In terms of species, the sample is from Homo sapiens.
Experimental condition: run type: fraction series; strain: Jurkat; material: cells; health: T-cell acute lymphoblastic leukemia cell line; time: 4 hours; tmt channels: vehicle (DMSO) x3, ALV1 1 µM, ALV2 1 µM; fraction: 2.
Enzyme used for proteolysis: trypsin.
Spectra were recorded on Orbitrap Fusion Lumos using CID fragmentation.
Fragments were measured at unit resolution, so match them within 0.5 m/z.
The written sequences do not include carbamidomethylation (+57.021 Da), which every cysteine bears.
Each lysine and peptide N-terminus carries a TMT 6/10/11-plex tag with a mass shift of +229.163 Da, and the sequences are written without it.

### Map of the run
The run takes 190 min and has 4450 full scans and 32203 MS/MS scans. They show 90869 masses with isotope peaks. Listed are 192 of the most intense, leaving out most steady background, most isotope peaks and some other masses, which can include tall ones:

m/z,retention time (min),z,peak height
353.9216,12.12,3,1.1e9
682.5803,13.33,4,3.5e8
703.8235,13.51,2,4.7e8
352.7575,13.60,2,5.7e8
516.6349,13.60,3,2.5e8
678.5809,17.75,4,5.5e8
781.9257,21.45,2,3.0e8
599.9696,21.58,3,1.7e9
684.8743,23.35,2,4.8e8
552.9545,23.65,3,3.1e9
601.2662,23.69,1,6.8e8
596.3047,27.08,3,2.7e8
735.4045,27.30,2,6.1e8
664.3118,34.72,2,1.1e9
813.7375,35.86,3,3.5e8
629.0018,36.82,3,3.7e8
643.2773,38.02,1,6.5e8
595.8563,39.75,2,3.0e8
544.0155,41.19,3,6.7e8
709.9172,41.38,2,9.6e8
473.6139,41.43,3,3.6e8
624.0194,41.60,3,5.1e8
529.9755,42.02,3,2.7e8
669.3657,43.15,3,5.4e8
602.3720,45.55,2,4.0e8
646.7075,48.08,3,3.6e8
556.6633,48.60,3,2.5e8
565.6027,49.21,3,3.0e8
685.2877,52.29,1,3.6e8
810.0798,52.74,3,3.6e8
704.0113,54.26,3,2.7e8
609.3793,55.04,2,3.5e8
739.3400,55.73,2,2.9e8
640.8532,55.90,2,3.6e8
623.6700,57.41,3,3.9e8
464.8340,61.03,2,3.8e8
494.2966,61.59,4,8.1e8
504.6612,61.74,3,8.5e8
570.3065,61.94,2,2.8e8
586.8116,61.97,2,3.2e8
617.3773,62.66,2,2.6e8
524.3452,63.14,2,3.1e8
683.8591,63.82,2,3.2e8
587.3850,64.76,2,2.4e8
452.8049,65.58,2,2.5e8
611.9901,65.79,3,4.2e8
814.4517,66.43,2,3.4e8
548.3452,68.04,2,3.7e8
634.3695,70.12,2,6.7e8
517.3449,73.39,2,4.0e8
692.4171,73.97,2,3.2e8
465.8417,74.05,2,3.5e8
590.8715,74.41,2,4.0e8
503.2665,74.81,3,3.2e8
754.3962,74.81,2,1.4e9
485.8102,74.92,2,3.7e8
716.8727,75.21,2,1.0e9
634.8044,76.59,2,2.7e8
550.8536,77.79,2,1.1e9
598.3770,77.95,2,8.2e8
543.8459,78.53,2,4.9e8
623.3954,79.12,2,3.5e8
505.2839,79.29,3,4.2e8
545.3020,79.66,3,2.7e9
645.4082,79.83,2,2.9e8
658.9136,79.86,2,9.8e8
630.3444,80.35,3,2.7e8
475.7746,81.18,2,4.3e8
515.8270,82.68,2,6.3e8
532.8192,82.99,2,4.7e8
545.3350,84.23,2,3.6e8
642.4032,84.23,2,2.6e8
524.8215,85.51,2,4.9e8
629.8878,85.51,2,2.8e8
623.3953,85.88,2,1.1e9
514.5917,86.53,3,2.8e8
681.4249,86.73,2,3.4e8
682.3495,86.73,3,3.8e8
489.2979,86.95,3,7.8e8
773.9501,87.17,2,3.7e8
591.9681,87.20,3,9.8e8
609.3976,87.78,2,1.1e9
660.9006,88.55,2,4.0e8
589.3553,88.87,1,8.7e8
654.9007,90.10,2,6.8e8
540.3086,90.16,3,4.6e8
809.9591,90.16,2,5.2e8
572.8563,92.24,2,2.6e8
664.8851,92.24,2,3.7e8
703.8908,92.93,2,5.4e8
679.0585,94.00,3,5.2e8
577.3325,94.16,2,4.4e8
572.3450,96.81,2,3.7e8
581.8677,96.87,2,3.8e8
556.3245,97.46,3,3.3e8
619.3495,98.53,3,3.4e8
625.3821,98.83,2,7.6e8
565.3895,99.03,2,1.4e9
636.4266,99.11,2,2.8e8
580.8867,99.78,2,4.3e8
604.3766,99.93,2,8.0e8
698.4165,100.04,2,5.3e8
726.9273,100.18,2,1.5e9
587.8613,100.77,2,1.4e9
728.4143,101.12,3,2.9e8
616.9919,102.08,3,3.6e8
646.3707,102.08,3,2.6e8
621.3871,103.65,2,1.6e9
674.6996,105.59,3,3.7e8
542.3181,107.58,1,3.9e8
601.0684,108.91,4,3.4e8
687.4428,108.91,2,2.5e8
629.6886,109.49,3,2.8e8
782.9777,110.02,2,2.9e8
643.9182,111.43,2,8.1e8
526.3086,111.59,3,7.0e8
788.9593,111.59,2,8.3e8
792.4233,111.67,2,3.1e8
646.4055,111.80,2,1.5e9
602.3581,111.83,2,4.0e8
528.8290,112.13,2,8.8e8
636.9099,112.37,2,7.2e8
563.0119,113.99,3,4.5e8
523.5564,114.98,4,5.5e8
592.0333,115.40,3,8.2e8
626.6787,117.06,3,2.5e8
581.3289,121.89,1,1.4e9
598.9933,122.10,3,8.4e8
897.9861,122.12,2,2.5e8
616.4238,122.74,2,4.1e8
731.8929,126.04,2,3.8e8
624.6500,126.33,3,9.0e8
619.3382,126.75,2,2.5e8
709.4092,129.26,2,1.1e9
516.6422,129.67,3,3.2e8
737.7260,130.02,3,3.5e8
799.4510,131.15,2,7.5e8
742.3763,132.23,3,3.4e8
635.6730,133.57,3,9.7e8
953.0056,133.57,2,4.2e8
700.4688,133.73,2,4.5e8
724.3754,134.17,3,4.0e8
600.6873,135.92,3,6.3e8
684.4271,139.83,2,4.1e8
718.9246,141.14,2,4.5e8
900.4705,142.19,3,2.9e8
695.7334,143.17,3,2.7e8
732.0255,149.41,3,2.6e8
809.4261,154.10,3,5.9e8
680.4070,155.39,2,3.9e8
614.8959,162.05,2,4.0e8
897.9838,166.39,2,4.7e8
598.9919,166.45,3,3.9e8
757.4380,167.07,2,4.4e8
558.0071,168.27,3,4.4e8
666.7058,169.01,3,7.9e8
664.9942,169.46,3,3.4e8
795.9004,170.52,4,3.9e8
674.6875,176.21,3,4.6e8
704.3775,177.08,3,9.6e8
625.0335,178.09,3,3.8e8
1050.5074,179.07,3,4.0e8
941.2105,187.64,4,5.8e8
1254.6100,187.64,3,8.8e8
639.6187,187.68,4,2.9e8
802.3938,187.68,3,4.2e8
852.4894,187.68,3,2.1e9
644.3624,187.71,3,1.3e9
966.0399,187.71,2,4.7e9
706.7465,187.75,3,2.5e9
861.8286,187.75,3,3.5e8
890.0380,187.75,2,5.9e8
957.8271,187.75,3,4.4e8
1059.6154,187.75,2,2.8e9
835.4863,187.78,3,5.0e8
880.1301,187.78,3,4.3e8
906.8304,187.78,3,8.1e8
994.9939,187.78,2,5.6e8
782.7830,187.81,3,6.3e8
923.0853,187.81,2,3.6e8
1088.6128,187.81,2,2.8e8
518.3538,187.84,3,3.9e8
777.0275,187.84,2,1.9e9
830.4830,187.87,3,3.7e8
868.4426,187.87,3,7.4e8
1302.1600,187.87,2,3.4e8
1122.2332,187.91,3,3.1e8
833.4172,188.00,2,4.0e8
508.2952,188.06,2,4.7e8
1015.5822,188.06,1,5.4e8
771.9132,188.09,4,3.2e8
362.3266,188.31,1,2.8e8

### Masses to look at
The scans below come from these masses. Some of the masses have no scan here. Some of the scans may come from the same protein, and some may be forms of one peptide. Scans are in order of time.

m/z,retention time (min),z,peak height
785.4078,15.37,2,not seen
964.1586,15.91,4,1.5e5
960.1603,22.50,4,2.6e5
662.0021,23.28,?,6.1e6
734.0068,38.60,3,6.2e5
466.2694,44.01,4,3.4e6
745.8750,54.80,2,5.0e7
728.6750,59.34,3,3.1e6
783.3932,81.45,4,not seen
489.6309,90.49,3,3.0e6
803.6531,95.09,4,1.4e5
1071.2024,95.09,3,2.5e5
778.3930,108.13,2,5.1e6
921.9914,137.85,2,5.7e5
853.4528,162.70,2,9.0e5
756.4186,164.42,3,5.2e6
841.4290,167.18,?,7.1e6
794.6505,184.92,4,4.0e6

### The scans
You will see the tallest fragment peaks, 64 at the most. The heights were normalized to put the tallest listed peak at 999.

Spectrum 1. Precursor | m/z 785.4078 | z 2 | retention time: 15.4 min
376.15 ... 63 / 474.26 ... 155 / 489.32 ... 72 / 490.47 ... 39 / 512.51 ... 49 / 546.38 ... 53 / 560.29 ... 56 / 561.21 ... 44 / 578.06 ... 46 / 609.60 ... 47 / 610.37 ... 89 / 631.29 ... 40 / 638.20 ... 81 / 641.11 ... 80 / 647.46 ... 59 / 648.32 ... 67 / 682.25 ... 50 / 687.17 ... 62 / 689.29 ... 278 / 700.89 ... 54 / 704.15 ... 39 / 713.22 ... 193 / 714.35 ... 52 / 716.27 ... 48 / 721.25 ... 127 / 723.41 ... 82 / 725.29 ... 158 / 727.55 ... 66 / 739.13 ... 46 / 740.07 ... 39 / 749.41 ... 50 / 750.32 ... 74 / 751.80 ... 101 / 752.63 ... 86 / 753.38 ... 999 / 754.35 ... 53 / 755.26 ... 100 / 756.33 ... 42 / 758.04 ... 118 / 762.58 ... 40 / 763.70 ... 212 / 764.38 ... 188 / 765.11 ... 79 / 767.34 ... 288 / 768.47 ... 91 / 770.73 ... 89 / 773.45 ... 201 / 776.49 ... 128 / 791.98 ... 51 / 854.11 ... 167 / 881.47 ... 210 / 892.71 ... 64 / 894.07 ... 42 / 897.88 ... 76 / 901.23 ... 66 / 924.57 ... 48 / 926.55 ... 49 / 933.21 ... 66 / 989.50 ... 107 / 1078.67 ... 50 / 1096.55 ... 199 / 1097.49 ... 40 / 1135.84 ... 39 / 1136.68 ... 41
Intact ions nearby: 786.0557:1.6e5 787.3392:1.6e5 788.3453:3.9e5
Proposed peptide: EDSQPPTPVSQR
Assignment confidence: 0.90
Protein: Zinc finger protein ubi-d4 (DPF2, Q92785)
Peak identities:
y4	489.32
y8	881.47
y10	1096.55
b2	474.26
b4	689.29
y7-17	767.34
y10-18	1078.67
p-18^2	776.49
y10 isotope	1097.49

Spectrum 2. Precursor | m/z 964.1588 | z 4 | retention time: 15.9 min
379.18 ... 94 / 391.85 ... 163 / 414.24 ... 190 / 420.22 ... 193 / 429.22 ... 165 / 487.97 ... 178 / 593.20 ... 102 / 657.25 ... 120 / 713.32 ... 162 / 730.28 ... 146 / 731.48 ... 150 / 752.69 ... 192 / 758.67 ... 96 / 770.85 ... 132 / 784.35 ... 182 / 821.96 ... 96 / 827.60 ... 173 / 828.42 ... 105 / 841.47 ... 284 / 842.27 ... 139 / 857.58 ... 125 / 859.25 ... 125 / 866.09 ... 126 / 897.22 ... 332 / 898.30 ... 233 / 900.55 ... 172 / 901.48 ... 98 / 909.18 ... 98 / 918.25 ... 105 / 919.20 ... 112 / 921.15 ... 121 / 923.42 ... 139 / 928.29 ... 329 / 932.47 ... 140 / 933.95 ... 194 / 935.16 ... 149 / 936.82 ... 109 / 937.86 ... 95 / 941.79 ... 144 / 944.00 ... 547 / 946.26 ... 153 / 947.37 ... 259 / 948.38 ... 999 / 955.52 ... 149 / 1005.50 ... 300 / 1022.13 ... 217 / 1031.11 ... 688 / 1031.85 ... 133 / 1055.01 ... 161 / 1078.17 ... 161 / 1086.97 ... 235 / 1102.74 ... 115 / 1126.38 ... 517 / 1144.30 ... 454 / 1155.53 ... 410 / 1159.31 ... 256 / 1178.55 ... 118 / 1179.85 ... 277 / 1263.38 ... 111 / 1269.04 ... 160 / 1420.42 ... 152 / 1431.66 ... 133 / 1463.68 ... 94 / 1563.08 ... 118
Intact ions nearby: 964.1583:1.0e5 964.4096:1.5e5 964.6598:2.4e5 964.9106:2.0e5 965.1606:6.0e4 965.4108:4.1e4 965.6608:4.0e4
Proposed peptide: SPAGGGGSGASSTNGGLHYSEPESGCSSDDEHDVGM[Oxidation]R
Assignment confidence: 0.99
Protein: Isoform 4 of REST corepressor 3 (RCOR3, Q9P2K3-4) (or a close relative)
Peak identities:
y3	379.18
y5	593.20
y6	730.28
y7	859.25
y8^2	487.97
y11	1263.38
y14^2	784.35
y16^2	897.22
y18^2	1005.50
y19^2	1086.97
y20^2	1155.53
y20^3	770.85
y22^3	827.60
y23^2	1269.04
y25^3	918.25
y26^2	1420.42
y26^3	947.37
y27^2	1463.68
b2	414.24
b9	857.58
b10	928.29
b16	1431.66
b19^2	923.42
b21^2	1031.11
b23^2	1144.30
b33^3	1126.38
b21-18^2	1022.13
b7 or y6-17	713.32
b18^2 or y7-18	841.47
b34^3 or y10-17	1159.31
b24-18^2 or b35^3	1178.55

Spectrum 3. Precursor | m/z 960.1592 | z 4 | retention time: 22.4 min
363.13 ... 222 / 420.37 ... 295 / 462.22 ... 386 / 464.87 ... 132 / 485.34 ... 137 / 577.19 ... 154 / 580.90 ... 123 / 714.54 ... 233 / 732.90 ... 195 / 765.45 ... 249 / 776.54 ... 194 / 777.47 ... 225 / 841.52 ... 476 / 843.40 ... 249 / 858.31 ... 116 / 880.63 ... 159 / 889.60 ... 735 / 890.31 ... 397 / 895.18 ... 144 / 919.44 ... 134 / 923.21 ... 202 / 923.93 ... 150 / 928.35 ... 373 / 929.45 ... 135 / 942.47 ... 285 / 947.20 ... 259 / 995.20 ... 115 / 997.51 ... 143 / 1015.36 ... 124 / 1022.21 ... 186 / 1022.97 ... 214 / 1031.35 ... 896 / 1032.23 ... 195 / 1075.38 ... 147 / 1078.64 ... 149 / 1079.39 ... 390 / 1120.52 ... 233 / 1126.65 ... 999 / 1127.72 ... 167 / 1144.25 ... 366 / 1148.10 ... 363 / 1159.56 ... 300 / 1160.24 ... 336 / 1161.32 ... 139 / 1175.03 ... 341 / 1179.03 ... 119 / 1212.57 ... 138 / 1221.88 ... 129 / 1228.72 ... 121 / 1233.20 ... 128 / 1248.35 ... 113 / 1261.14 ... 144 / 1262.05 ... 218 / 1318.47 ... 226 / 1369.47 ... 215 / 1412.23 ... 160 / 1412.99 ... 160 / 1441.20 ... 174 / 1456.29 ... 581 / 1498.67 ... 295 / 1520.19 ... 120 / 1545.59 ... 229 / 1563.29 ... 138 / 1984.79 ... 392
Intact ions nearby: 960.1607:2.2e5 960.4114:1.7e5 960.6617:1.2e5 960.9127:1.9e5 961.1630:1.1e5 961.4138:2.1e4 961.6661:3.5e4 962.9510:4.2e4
Relative to scan 2, this peptide measures about 16.00 Da lighter. The peaks in common include scan 2's b10, b19^2, b21^2 and b23^2. Shifted by that mass, divided by the ion's charge: scan 2's y3 to 363.13, y5 to 577.19, y6 to 714.54, y7 to 843.40, y14^2 to 776.54.
Proposed peptide: SPAGGGGSGASSTNGGLHYSEPESGCSSDDEHDVGMR
Assignment confidence: 0.99
Protein: Isoform 4 of REST corepressor 3 (RCOR3, Q9P2K3-4) (or a close relative)
Peak identities:
y3	363.13
y4	462.22
y5	577.19
y6	714.54
y7	843.40
y10	1160.24
y10^2	580.90
y13^2	732.90
y14^2	776.54
y16^2	889.60
y20^3	765.45
y23^2	1261.14
y24^2	1318.47
y26^2	1412.23
y30^2	1563.29
b3	485.34
b10	928.35
b10^2	464.87
b11	1015.36
b18^2	841.52
b19^2	923.21
b21^2	1031.35
b23^2	1144.25
b34^3	1159.56
b36^3	1221.88
b21-18^2	1022.21
y18^2 or b11-18	997.51
b22^2 or y19^2	1079.39
b24-17^2 or b24-18^2	1179.03
b10 isotope	929.45
y10 isotope	1161.32

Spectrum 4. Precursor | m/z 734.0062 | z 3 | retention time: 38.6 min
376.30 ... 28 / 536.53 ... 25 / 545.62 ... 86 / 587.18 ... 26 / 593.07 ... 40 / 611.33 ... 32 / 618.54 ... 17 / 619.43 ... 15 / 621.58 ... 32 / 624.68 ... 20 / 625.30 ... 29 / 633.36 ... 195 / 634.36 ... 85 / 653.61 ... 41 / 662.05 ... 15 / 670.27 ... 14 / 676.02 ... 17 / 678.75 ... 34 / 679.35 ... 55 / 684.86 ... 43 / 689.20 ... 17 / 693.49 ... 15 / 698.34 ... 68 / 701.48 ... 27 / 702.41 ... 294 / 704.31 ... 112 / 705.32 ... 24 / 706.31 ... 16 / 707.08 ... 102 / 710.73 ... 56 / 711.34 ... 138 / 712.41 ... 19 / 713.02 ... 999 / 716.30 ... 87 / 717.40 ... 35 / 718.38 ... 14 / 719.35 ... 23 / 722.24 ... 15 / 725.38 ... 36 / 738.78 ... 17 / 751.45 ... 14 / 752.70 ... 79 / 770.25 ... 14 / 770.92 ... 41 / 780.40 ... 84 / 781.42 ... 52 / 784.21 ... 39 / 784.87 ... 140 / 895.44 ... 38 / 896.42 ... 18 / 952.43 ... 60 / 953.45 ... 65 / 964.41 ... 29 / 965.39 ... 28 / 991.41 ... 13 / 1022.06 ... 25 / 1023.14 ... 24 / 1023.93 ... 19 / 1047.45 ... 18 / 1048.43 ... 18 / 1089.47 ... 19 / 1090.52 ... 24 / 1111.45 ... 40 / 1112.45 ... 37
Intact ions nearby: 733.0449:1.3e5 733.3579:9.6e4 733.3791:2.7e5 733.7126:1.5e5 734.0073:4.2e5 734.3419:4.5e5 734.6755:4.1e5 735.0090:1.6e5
Proposed peptide: AENCPYM[Oxidation]HGDFPCK
Assignment confidence: 0.99
Protein: Zinc finger CCCH domain-containing protein 4 (ZC3H4, Q9UPT8)
Peak identities:
y1	376.30
y3	633.36
y4	780.40
y5	895.44
y6	952.43
y7	1089.47
y7^2	545.62
b4	704.31
b6	964.41
b7	1111.45
b8^2	624.68
b10^2	710.73
y3 isotope	634.36
b4 isotope	705.32
y4 isotope	781.42
y5 isotope	896.42

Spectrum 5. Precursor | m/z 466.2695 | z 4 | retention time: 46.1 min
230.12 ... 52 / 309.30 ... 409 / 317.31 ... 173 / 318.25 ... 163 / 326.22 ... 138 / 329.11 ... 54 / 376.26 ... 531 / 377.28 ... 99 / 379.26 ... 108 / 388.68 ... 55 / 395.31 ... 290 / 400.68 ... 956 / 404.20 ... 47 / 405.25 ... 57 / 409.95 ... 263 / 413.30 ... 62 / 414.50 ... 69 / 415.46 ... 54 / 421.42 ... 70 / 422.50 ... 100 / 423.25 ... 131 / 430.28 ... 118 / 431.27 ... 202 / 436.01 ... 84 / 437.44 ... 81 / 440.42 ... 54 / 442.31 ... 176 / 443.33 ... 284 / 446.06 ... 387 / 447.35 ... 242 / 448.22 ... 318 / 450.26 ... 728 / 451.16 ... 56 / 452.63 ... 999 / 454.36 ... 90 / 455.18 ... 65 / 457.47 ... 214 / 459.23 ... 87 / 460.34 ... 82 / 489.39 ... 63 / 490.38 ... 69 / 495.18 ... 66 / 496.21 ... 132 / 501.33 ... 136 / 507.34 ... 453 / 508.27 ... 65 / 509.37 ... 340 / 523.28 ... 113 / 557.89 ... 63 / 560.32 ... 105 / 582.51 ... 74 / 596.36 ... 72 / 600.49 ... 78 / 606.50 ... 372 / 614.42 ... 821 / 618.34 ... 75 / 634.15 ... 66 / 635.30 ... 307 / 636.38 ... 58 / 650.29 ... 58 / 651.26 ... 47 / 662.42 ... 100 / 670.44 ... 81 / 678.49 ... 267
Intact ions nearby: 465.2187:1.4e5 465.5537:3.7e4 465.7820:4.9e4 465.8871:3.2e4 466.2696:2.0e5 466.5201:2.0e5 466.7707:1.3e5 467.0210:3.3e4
Proposed peptide: VLPGM[Oxidation]HHPIQMK
Assignment confidence: 0.99
Protein: CUGBP Elav-like family member 1 (CELF1, Q92879)
Peak identities:
y1	376.26
y2	507.34
y3	635.30
y7^2	560.32
y9^2	662.42
b1	329.11
b2	442.31
b4	596.36
b7^2	509.37
b8^2	557.89
b9^2	614.42
b10^2	678.49
b10^3	452.63
y3-17	618.34
y5^2 or y8^3	423.25
y1 isotope	377.28
y2 isotope	508.27
y3 isotope	636.38

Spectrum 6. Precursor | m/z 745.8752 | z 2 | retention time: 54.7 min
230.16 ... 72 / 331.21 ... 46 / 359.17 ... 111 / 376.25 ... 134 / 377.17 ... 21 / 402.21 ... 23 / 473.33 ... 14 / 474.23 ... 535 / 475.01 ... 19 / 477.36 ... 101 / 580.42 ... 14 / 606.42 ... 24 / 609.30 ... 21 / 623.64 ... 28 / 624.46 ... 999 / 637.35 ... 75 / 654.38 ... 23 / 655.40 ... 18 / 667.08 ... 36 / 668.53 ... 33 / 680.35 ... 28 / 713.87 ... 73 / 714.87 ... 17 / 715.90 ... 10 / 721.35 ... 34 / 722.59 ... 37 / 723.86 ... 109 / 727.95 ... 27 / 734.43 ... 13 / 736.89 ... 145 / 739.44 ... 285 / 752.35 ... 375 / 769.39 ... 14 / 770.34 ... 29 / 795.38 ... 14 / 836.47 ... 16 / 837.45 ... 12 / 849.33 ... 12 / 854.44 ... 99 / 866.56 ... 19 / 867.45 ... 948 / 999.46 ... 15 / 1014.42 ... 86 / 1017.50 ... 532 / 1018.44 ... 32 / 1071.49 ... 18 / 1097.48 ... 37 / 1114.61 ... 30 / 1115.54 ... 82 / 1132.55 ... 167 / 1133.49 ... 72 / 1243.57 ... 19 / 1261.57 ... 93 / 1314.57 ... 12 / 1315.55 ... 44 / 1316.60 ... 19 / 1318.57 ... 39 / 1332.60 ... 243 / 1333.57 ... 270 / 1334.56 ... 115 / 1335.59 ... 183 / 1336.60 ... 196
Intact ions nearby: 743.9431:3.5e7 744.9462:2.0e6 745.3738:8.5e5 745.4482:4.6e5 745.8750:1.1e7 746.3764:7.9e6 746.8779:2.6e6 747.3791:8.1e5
Proposed peptide: EDYDDFTK
Assignment confidence: 0.99
Protein: Zinc finger CCCH domain-containing protein 4 (ZC3H4, Q9UPT8)
Peak identities:
y1	376.25
y2	477.36
y3	624.46
y4	739.44
y5	854.44
y6	1017.50
y7	1132.55
b1	359.17
b2	474.23
b3	637.35
b4	752.35
b5	867.45
b6	1014.42
y3-18	606.42
y4-18	721.35
y5-18	836.47
y7-18	1114.61
b5-18	849.33
b7-18	1097.48
a1	331.21
a3	609.30
b7 or y7-17	1115.54
p-18^2	736.89
y1 isotope	377.17
y6 isotope	1018.44
y7 isotope	1133.49

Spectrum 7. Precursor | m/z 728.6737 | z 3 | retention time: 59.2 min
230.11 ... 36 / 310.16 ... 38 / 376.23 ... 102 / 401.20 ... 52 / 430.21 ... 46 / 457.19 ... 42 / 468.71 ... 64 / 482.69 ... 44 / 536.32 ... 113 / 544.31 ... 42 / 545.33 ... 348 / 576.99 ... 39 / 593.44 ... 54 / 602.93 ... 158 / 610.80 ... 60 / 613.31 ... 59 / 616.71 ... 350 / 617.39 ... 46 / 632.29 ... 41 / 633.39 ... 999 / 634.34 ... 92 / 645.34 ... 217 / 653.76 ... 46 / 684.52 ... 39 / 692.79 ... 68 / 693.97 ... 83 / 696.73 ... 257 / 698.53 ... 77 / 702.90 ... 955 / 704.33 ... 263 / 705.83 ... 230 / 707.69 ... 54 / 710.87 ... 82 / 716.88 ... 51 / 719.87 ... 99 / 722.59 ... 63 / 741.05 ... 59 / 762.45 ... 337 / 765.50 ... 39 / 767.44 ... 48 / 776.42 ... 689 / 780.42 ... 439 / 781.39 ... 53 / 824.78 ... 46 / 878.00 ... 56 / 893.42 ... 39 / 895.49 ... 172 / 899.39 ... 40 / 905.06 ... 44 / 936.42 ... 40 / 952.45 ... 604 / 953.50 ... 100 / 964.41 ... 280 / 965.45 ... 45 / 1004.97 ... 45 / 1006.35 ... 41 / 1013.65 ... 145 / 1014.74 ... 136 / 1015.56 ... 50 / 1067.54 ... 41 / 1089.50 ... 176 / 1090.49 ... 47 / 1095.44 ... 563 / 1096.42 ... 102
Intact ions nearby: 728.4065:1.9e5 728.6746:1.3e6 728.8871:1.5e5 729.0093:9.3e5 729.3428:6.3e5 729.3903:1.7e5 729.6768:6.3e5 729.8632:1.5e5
Against scan 4, this peptide measures about 16.00 Da lighter. The peaks in common include scan 4's b6, y1, y3, y4, y5, y6, y7 and y7^2. Moved by the same mass, divided by the ion's charge: scan 4's b7 to 1095.44, b8^2 to 616.71, b10^2 to 702.90.
Proposed peptide: AENCPYMHGDFPCK
Assignment confidence: 0.99
Protein: Zinc finger CCCH domain-containing protein 4 (ZC3H4, Q9UPT8)
Peak identities:
y1	376.23
y2	536.32
y3	633.39
y4	780.42
y5	895.49
y6	952.45
y7	1089.50
y7^2	545.33
y8^2	610.80
y10^2	741.05
y12^2	878.00
b2	430.21
b3	544.31
b4	704.33
b6	964.41
b7	1095.44
b8^2	616.71
b9^2	645.34
b10^2	702.90
b11^2	776.42
b12^2	824.78
b13^2	905.06
y4-18	762.45
b10-18^2	693.97
a6	936.42
y3 isotope	634.34
y4 isotope	781.39
y6 isotope	953.50
b6 isotope	965.45
y7 isotope	1090.49
b7 isotope	1096.42

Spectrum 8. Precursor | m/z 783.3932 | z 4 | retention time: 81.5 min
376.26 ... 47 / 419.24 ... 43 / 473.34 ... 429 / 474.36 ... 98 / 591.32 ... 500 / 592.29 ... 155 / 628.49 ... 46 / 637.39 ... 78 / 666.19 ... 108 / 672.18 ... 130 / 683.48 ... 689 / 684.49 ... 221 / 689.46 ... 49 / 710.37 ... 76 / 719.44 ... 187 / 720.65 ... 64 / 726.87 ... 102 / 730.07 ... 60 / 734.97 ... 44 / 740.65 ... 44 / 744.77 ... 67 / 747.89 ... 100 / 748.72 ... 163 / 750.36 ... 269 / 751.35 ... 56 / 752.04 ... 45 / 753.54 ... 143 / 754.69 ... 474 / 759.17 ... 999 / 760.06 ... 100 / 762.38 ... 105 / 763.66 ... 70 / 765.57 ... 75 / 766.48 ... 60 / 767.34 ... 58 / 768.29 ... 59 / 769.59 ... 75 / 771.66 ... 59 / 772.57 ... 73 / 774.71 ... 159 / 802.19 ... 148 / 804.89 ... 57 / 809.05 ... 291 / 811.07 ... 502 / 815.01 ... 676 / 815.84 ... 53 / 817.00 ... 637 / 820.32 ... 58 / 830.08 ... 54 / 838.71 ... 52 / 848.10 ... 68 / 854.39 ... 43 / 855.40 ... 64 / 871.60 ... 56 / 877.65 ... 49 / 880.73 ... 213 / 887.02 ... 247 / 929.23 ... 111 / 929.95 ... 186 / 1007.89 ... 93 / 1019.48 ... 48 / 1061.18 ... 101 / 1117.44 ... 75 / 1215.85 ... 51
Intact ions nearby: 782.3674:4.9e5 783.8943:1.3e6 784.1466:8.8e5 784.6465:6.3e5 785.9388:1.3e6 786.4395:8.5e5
Proposed peptide: EYS[Phospho]PPYAPSHQQYPPSHATPLPK
Assignment confidence: 0.85
Protein: Zinc finger CCCH domain-containing protein 4 (ZC3H4, Q9UPT8)
Peak identities:
y1	376.26
y2	473.34
y4	683.48
y10^2	637.39
y16^2	1007.89
y20^3	815.01
b3	689.46
b7	1117.44
b12^2	848.10
b19^3	817.00
b21^3	887.02
b3-98	591.32
b4-18	768.29
b7-98	1019.48
b11-98^2	734.97
b13-98^2	880.73
b16-18^2	1061.18
b17-98^3	726.87
b14-98^2 or b13^2	929.23
p-98^4	759.17
y2 isotope	474.36
b3-98 isotope	592.29
y4 isotope	684.49

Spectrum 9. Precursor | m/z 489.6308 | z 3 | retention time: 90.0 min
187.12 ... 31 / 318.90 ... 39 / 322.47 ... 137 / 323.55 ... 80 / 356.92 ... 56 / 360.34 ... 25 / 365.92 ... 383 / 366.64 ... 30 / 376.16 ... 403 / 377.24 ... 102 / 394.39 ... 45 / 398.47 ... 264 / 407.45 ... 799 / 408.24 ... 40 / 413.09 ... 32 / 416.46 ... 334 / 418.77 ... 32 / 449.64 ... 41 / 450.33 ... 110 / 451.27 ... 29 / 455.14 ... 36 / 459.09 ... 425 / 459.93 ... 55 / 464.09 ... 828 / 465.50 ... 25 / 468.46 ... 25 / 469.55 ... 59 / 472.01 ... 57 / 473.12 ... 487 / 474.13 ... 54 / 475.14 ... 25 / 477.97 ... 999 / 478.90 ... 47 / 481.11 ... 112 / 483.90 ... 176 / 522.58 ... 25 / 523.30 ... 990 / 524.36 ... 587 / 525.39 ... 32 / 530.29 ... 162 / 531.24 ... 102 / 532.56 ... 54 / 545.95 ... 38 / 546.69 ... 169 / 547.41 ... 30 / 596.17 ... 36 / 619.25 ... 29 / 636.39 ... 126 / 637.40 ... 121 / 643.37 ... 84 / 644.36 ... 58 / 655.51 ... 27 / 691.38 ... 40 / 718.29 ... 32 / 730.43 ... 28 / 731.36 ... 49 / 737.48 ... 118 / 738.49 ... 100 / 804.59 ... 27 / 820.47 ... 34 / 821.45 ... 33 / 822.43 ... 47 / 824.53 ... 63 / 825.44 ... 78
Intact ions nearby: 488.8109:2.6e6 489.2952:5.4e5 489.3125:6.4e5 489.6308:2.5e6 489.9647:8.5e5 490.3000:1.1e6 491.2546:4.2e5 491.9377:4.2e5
Proposed peptide: YHISTIFK
Assignment confidence: 0.99
Protein: Ubiquitin conjugation factor E4 B (UBE4B, O95155)
Peak identities:
y1	376.16
y2	523.30
y3	636.39
y4	737.48
y5	824.53
b2	530.29
b3	643.37
b3^2	322.47
b4	730.43
b4^2	365.92
b5^2	416.46
b6^2	473.12
b7^2	546.69
b5-18^2	407.45
p-18^3	483.90
y1 isotope	377.24

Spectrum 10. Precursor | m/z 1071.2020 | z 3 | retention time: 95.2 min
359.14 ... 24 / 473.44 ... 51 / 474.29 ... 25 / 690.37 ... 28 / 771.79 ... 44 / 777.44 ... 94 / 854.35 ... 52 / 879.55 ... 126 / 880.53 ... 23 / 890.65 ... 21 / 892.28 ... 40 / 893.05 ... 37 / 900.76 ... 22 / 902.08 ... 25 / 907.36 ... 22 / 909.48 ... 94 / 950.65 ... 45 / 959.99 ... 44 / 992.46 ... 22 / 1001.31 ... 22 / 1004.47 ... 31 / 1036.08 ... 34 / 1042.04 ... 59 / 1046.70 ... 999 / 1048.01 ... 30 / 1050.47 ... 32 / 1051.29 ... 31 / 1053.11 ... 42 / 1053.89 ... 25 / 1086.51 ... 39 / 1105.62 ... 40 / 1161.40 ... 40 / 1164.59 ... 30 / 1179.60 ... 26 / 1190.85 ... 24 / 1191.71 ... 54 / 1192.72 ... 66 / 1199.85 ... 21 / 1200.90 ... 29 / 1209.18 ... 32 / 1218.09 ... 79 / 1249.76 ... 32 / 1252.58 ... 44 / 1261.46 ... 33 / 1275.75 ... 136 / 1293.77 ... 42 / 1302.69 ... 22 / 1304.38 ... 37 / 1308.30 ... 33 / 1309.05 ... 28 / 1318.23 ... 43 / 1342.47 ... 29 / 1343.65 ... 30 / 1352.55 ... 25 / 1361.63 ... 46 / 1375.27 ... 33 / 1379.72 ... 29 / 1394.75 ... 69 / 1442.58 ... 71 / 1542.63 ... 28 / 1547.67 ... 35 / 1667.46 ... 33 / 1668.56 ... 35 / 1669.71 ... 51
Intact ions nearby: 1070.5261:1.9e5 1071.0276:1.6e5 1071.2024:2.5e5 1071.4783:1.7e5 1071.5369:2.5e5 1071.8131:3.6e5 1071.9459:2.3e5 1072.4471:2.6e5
Proposed peptide: HQDDEPVNSQYFQTTSTNLSLSNK
Assignment confidence: 0.99
Protein: RPA-related protein RADX (RADX, Q6NSI4)
Peak identities:
y5	777.44
y6	890.65
y8	1105.62
y9	1192.72
y10	1293.77
y11	1394.75
y19^2	1179.60
b5	854.35
b7	1050.47
b8	1164.59
b10	1379.72
b11	1542.63
b11^2	771.79
b13^2	909.48
b14^2	959.99
b19^2	1218.09
b21^2	1318.23
y10-18	1275.75

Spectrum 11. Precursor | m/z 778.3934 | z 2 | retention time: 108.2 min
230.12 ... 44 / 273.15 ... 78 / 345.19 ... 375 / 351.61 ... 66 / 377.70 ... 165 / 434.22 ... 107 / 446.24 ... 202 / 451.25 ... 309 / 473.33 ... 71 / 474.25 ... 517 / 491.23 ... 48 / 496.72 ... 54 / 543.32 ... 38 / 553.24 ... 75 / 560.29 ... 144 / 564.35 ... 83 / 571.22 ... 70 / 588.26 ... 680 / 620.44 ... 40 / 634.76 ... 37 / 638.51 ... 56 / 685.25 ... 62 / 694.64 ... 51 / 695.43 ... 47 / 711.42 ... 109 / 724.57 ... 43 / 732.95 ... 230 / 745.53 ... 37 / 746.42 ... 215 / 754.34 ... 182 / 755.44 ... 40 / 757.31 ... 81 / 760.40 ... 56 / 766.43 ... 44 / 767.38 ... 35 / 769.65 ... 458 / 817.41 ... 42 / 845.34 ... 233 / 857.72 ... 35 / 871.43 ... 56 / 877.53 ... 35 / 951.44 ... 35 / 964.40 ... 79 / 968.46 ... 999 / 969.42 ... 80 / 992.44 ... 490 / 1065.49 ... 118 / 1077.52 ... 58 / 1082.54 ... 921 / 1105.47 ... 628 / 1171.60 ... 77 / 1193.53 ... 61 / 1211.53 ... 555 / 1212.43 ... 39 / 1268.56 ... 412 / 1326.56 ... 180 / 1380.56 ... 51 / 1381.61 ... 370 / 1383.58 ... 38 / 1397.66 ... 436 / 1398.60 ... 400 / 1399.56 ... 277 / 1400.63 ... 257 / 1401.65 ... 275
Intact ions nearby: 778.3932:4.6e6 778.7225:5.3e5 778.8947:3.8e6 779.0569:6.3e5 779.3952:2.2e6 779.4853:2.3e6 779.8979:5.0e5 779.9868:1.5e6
Proposed peptide: DENPCFLYLR
Assignment confidence: 0.99
Protein: ATPase PAAT (PAAT, Q9H8K7)
Peak identities:
y3	451.25
y4	564.35
y5	711.42
y6	871.43
y7	968.46
y8	1082.54
y9	1211.53
b1	345.19
b2	474.25
b3	588.26
b4	685.25
b5	845.34
b6	992.44
b7	1105.47
b8	1268.56
b9	1381.61
y3-17	434.22
y7-17	951.44
y8-17	1065.49
y9-18	1193.53
b3-17	571.22
a2	446.24
a3	560.29
a5	817.41
a6	964.40
a7	1077.52
p-18^2	769.65
y7 isotope	969.42
y9 isotope	1212.43

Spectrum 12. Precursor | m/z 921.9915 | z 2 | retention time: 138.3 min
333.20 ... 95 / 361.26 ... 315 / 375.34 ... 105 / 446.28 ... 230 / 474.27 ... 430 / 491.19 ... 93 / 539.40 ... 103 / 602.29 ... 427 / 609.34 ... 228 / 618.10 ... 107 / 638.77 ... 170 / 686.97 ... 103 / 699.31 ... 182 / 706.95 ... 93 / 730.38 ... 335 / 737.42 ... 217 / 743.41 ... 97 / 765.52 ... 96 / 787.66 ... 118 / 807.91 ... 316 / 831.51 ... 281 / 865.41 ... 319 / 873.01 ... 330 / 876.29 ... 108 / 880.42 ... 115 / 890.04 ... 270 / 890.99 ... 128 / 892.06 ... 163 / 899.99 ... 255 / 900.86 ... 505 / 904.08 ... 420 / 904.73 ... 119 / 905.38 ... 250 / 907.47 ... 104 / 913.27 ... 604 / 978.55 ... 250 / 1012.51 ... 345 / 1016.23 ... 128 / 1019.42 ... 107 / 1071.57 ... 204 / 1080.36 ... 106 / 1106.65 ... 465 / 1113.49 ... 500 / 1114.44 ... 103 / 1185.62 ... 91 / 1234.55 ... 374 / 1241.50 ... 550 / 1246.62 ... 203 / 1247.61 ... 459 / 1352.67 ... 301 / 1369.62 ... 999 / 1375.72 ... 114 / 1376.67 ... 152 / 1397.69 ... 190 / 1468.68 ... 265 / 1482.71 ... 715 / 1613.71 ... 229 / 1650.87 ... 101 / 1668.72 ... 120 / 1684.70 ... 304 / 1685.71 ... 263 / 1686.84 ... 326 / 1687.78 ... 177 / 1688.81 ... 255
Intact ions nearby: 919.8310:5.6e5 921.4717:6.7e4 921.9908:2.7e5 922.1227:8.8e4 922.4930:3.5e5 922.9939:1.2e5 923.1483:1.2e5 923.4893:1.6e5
Proposed peptide: MIQQTFQQYASLR
Assignment confidence: 0.99
Protein: Protein-tyrosine kinase 2-beta (PTK2B, Q14289)
Peak identities:
y3	375.34
y5	609.34
y6	737.42
y7	865.41
y8	1012.51
y9	1113.49
y10	1241.50
y11	1369.62
y12	1482.71
b1	361.26
b2	474.27
b3	602.29
b4	730.38
b5	831.51
b6	978.55
b7	1106.65
b8	1234.55
b9	1397.69
b10	1468.68
b12	1668.72
b12-18	1650.87
a1	333.20
a2 or y4	446.28
p-18^2	913.27
y9 isotope	1114.44

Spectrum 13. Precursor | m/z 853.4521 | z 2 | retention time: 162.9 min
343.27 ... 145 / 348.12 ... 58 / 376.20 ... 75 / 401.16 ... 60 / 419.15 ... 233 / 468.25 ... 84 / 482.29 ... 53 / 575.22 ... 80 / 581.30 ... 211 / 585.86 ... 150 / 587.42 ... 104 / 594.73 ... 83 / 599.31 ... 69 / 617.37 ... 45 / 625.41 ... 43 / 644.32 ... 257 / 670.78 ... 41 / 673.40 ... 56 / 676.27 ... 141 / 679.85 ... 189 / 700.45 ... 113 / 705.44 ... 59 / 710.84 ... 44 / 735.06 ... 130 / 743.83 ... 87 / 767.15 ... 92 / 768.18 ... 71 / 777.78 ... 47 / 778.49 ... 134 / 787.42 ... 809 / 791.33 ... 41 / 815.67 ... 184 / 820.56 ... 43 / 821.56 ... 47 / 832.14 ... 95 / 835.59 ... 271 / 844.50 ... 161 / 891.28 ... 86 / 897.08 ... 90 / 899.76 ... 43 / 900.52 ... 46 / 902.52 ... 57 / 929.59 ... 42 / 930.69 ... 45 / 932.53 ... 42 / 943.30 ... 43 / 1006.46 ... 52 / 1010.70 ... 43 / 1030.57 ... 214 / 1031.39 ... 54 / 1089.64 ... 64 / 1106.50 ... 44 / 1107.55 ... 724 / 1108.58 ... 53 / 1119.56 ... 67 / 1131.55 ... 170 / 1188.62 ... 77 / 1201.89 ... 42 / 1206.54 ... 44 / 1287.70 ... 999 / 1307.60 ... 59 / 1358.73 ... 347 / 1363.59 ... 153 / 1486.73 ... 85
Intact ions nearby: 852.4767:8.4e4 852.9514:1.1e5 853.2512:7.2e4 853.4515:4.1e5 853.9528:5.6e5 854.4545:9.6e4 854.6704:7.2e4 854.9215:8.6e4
Proposed peptide: LPFLDSQTGVAQSN
Assignment confidence: 0.99
Protein: Zinc finger protein ubi-d4 (DPF2, Q92785)
Peak identities:
y3	348.12
y4	419.15
y6	575.22
y7	676.27
y9	891.28
y10	1006.46
y11	1119.56
y13	1363.59
b1	343.27
b3	587.42
b4	700.45
b6	902.52
b7	1030.57
b8	1131.55
b9	1188.62
b10	1287.70
b11	1358.73
b12	1486.73
y4-18	401.16
a5 or y8-17	787.42
p-18^2	844.50
b7 isotope	1031.39

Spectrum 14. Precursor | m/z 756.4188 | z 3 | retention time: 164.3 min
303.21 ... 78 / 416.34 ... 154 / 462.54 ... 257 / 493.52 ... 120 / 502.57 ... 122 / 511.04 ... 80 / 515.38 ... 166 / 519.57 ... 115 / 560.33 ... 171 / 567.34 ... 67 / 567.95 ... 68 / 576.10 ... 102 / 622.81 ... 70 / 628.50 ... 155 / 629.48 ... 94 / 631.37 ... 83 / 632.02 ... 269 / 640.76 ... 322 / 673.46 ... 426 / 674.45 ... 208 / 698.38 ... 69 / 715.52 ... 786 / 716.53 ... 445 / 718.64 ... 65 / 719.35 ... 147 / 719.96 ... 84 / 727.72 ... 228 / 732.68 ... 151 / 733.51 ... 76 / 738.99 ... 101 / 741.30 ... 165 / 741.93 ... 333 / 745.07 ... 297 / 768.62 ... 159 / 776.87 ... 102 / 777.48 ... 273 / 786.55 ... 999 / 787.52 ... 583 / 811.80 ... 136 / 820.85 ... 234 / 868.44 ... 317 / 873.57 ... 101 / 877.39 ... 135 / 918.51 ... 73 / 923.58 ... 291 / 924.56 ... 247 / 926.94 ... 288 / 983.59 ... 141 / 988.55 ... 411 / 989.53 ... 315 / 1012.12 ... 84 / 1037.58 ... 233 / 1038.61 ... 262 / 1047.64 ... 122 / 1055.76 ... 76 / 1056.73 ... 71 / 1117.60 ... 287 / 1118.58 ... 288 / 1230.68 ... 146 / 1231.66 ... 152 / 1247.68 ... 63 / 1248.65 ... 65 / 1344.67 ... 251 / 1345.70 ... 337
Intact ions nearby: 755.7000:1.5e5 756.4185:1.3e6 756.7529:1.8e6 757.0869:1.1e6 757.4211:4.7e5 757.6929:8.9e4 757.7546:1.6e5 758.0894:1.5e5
Proposed peptide: GCLILSDELNHASLVLGAR
Assignment confidence: 0.99
Protein: Serine palmitoyltransferase 2 (SPTLC2, O15270)
Peak identities:
y3	303.21
y4	416.34
y5	515.38
y6	628.50
y7	715.52
y9	923.58
y9^2	462.54
y10	1037.58
y10^2	519.57
y11^2	576.10
y12^2	640.76
b3	560.33
b4	673.46
b6	873.57
b7	988.55
b8	1117.60
b9	1230.68
b10	1344.67
b12^2	776.87
b13^2	820.85
b14^2	877.39
b15^2	926.94
y12-18^2	631.37
y14^2 or b11^2	741.30
y8 or b5	786.55
b4 isotope	674.45
y7 isotope	716.53
b7 isotope	989.53

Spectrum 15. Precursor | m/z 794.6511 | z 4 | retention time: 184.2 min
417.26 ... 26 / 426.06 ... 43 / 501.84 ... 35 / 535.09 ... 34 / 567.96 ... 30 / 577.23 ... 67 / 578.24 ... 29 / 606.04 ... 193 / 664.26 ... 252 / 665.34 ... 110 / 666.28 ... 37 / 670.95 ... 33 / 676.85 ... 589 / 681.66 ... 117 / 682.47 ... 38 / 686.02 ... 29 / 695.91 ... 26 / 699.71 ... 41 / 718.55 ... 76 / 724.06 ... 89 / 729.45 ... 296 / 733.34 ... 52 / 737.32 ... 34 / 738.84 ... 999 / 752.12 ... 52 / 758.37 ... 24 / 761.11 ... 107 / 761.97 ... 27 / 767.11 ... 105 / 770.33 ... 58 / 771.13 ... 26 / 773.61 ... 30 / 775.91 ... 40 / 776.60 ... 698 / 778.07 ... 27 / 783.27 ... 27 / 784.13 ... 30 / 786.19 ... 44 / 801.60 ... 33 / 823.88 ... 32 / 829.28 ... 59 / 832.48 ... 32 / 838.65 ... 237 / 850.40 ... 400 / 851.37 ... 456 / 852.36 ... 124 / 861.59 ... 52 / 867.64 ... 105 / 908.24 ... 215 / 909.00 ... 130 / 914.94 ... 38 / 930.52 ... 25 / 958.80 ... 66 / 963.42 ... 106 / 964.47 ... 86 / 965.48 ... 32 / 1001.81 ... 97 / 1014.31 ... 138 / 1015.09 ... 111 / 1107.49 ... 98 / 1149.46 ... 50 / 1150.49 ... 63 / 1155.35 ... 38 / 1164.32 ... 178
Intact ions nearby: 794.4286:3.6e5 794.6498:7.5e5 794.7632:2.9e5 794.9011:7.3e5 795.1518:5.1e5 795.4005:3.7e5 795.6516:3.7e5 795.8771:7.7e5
Proposed peptide: VLQAQECGHLHVVNPDWLWSCLER
Assignment confidence: 0.90
Protein: RNA polymerase II subunit A C-terminal domain phosphatase (CTDP1, Q9Y5B0)
Peak identities:
y3	417.26
y4	577.23
y5	664.26
y6	850.40
y7	963.42
y8	1149.46
b12^2	801.60
b13^2	851.37
b14^2	908.24
b16^2	1014.31
b16^3	676.85
b17^2	1107.49
y10^2 or y16-18^3	681.66
y4 isotope	578.24
y5 isotope	665.34

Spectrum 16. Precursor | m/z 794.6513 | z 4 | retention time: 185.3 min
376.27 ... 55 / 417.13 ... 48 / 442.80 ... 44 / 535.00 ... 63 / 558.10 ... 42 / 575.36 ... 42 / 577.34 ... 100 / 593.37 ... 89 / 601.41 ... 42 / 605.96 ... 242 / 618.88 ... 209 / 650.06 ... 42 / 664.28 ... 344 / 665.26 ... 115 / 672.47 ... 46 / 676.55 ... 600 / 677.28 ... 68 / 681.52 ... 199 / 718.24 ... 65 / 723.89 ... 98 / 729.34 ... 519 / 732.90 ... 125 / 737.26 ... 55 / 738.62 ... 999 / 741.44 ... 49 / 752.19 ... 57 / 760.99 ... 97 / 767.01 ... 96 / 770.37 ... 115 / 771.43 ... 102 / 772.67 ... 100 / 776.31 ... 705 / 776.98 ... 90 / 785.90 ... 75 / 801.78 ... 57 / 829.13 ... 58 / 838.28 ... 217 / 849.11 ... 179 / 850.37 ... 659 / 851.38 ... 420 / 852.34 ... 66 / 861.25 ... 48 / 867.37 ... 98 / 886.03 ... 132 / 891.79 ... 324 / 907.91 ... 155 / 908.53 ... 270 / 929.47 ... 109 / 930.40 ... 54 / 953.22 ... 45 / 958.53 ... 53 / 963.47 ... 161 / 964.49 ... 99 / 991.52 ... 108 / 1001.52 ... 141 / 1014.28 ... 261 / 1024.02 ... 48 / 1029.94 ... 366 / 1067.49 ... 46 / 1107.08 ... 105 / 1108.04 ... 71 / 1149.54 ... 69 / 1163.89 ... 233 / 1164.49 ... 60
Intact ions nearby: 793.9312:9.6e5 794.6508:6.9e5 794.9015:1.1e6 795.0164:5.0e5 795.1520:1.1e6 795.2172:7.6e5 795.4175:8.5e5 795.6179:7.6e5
Same precursor as scan 15. The peaks in common include scan 15's b16^3, b17^2, y3, y4, y5, y6, y7 and y8.
Proposed peptide: VLQAQECGHLHVVNPDWLWSCLER
Assignment confidence: 0.99
Protein: RNA polymerase II subunit A C-terminal domain phosphatase (CTDP1, Q9Y5B0)
Peak identities:
y3	417.13
y4	577.34
y5	664.28
y6	850.37
y7	963.47
y8	1149.54
y8^2	575.36
y10^2	681.52
b14^2	907.91
b14^3	605.96
b16^2	1014.28
b16^3	676.55
b17^2	1107.08
b18^2	1163.89
b18^3	776.31
b19^3	838.28
b20^3	867.37
b23^3	1001.52
b17^3 or y11^2	738.62
y5 isotope	665.26
y6 isotope	851.38
y7 isotope	964.49

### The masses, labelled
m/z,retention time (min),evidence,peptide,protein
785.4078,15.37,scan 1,EDSQPPTPVSQR,DPF2
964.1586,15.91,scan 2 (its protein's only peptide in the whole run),SPAGGGGSGASSTNGGLHYSEPESGCSSDDEHDVGM[Oxidation]R,RCOR3 (or a close relative) (rests on one peptide)
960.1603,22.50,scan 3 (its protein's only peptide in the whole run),SPAGGGGSGASSTNGGLHYSEPESGCSSDDEHDVGMR,RCOR3 (or a close relative) (rests on one peptide)
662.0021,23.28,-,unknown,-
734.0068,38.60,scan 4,AENCPYM[Oxidation]HGDFPCK,ZC3H4
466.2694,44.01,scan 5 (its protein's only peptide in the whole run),VLPGM[Oxidation]HHPIQMK,CELF1 (rests on one peptide)
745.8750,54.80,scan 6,EDYDDFTK,ZC3H4
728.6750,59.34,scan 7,AENCPYMHGDFPCK,ZC3H4
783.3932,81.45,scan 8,EYS[Phospho]PPYAPSHQQYPPSHATPLPK,ZC3H4
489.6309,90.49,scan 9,YHISTIFK,UBE4B
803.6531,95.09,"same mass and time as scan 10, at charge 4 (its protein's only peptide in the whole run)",HQDDEPVNSQYFQTTSTNLSLSNK,RADX (rests on one peptide)
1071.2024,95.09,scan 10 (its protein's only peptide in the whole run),HQDDEPVNSQYFQTTSTNLSLSNK,RADX (rests on one peptide)
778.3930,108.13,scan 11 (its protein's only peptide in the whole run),DENPCFLYLR,PAAT (rests on one peptide)
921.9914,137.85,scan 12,MIQQTFQQYASLR,PTK2B
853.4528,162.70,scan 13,LPFLDSQTGVAQSN,DPF2
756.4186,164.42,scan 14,GCLILSDELNHASLVLGAR,SPTLC2
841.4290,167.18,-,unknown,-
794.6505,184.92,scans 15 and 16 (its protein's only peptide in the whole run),VLQAQECGHLHVVNPDWLWSCLER,CTDP1 (rests on one peptide)

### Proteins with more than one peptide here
- Scans 1 and 13: 2 peptides of Zinc finger protein ubi-d4 (DPF2, Q92785). These scans cover residues 39-52 and 242-253 of its 391 residues.
- Scans 4, 6, 7 and 8: 3 peptides of Zinc finger CCCH domain-containing protein 4 (ZC3H4, Q9UPT8). These scans cover residues 157-179, 215-222 and 436-449 of its 1303 residues.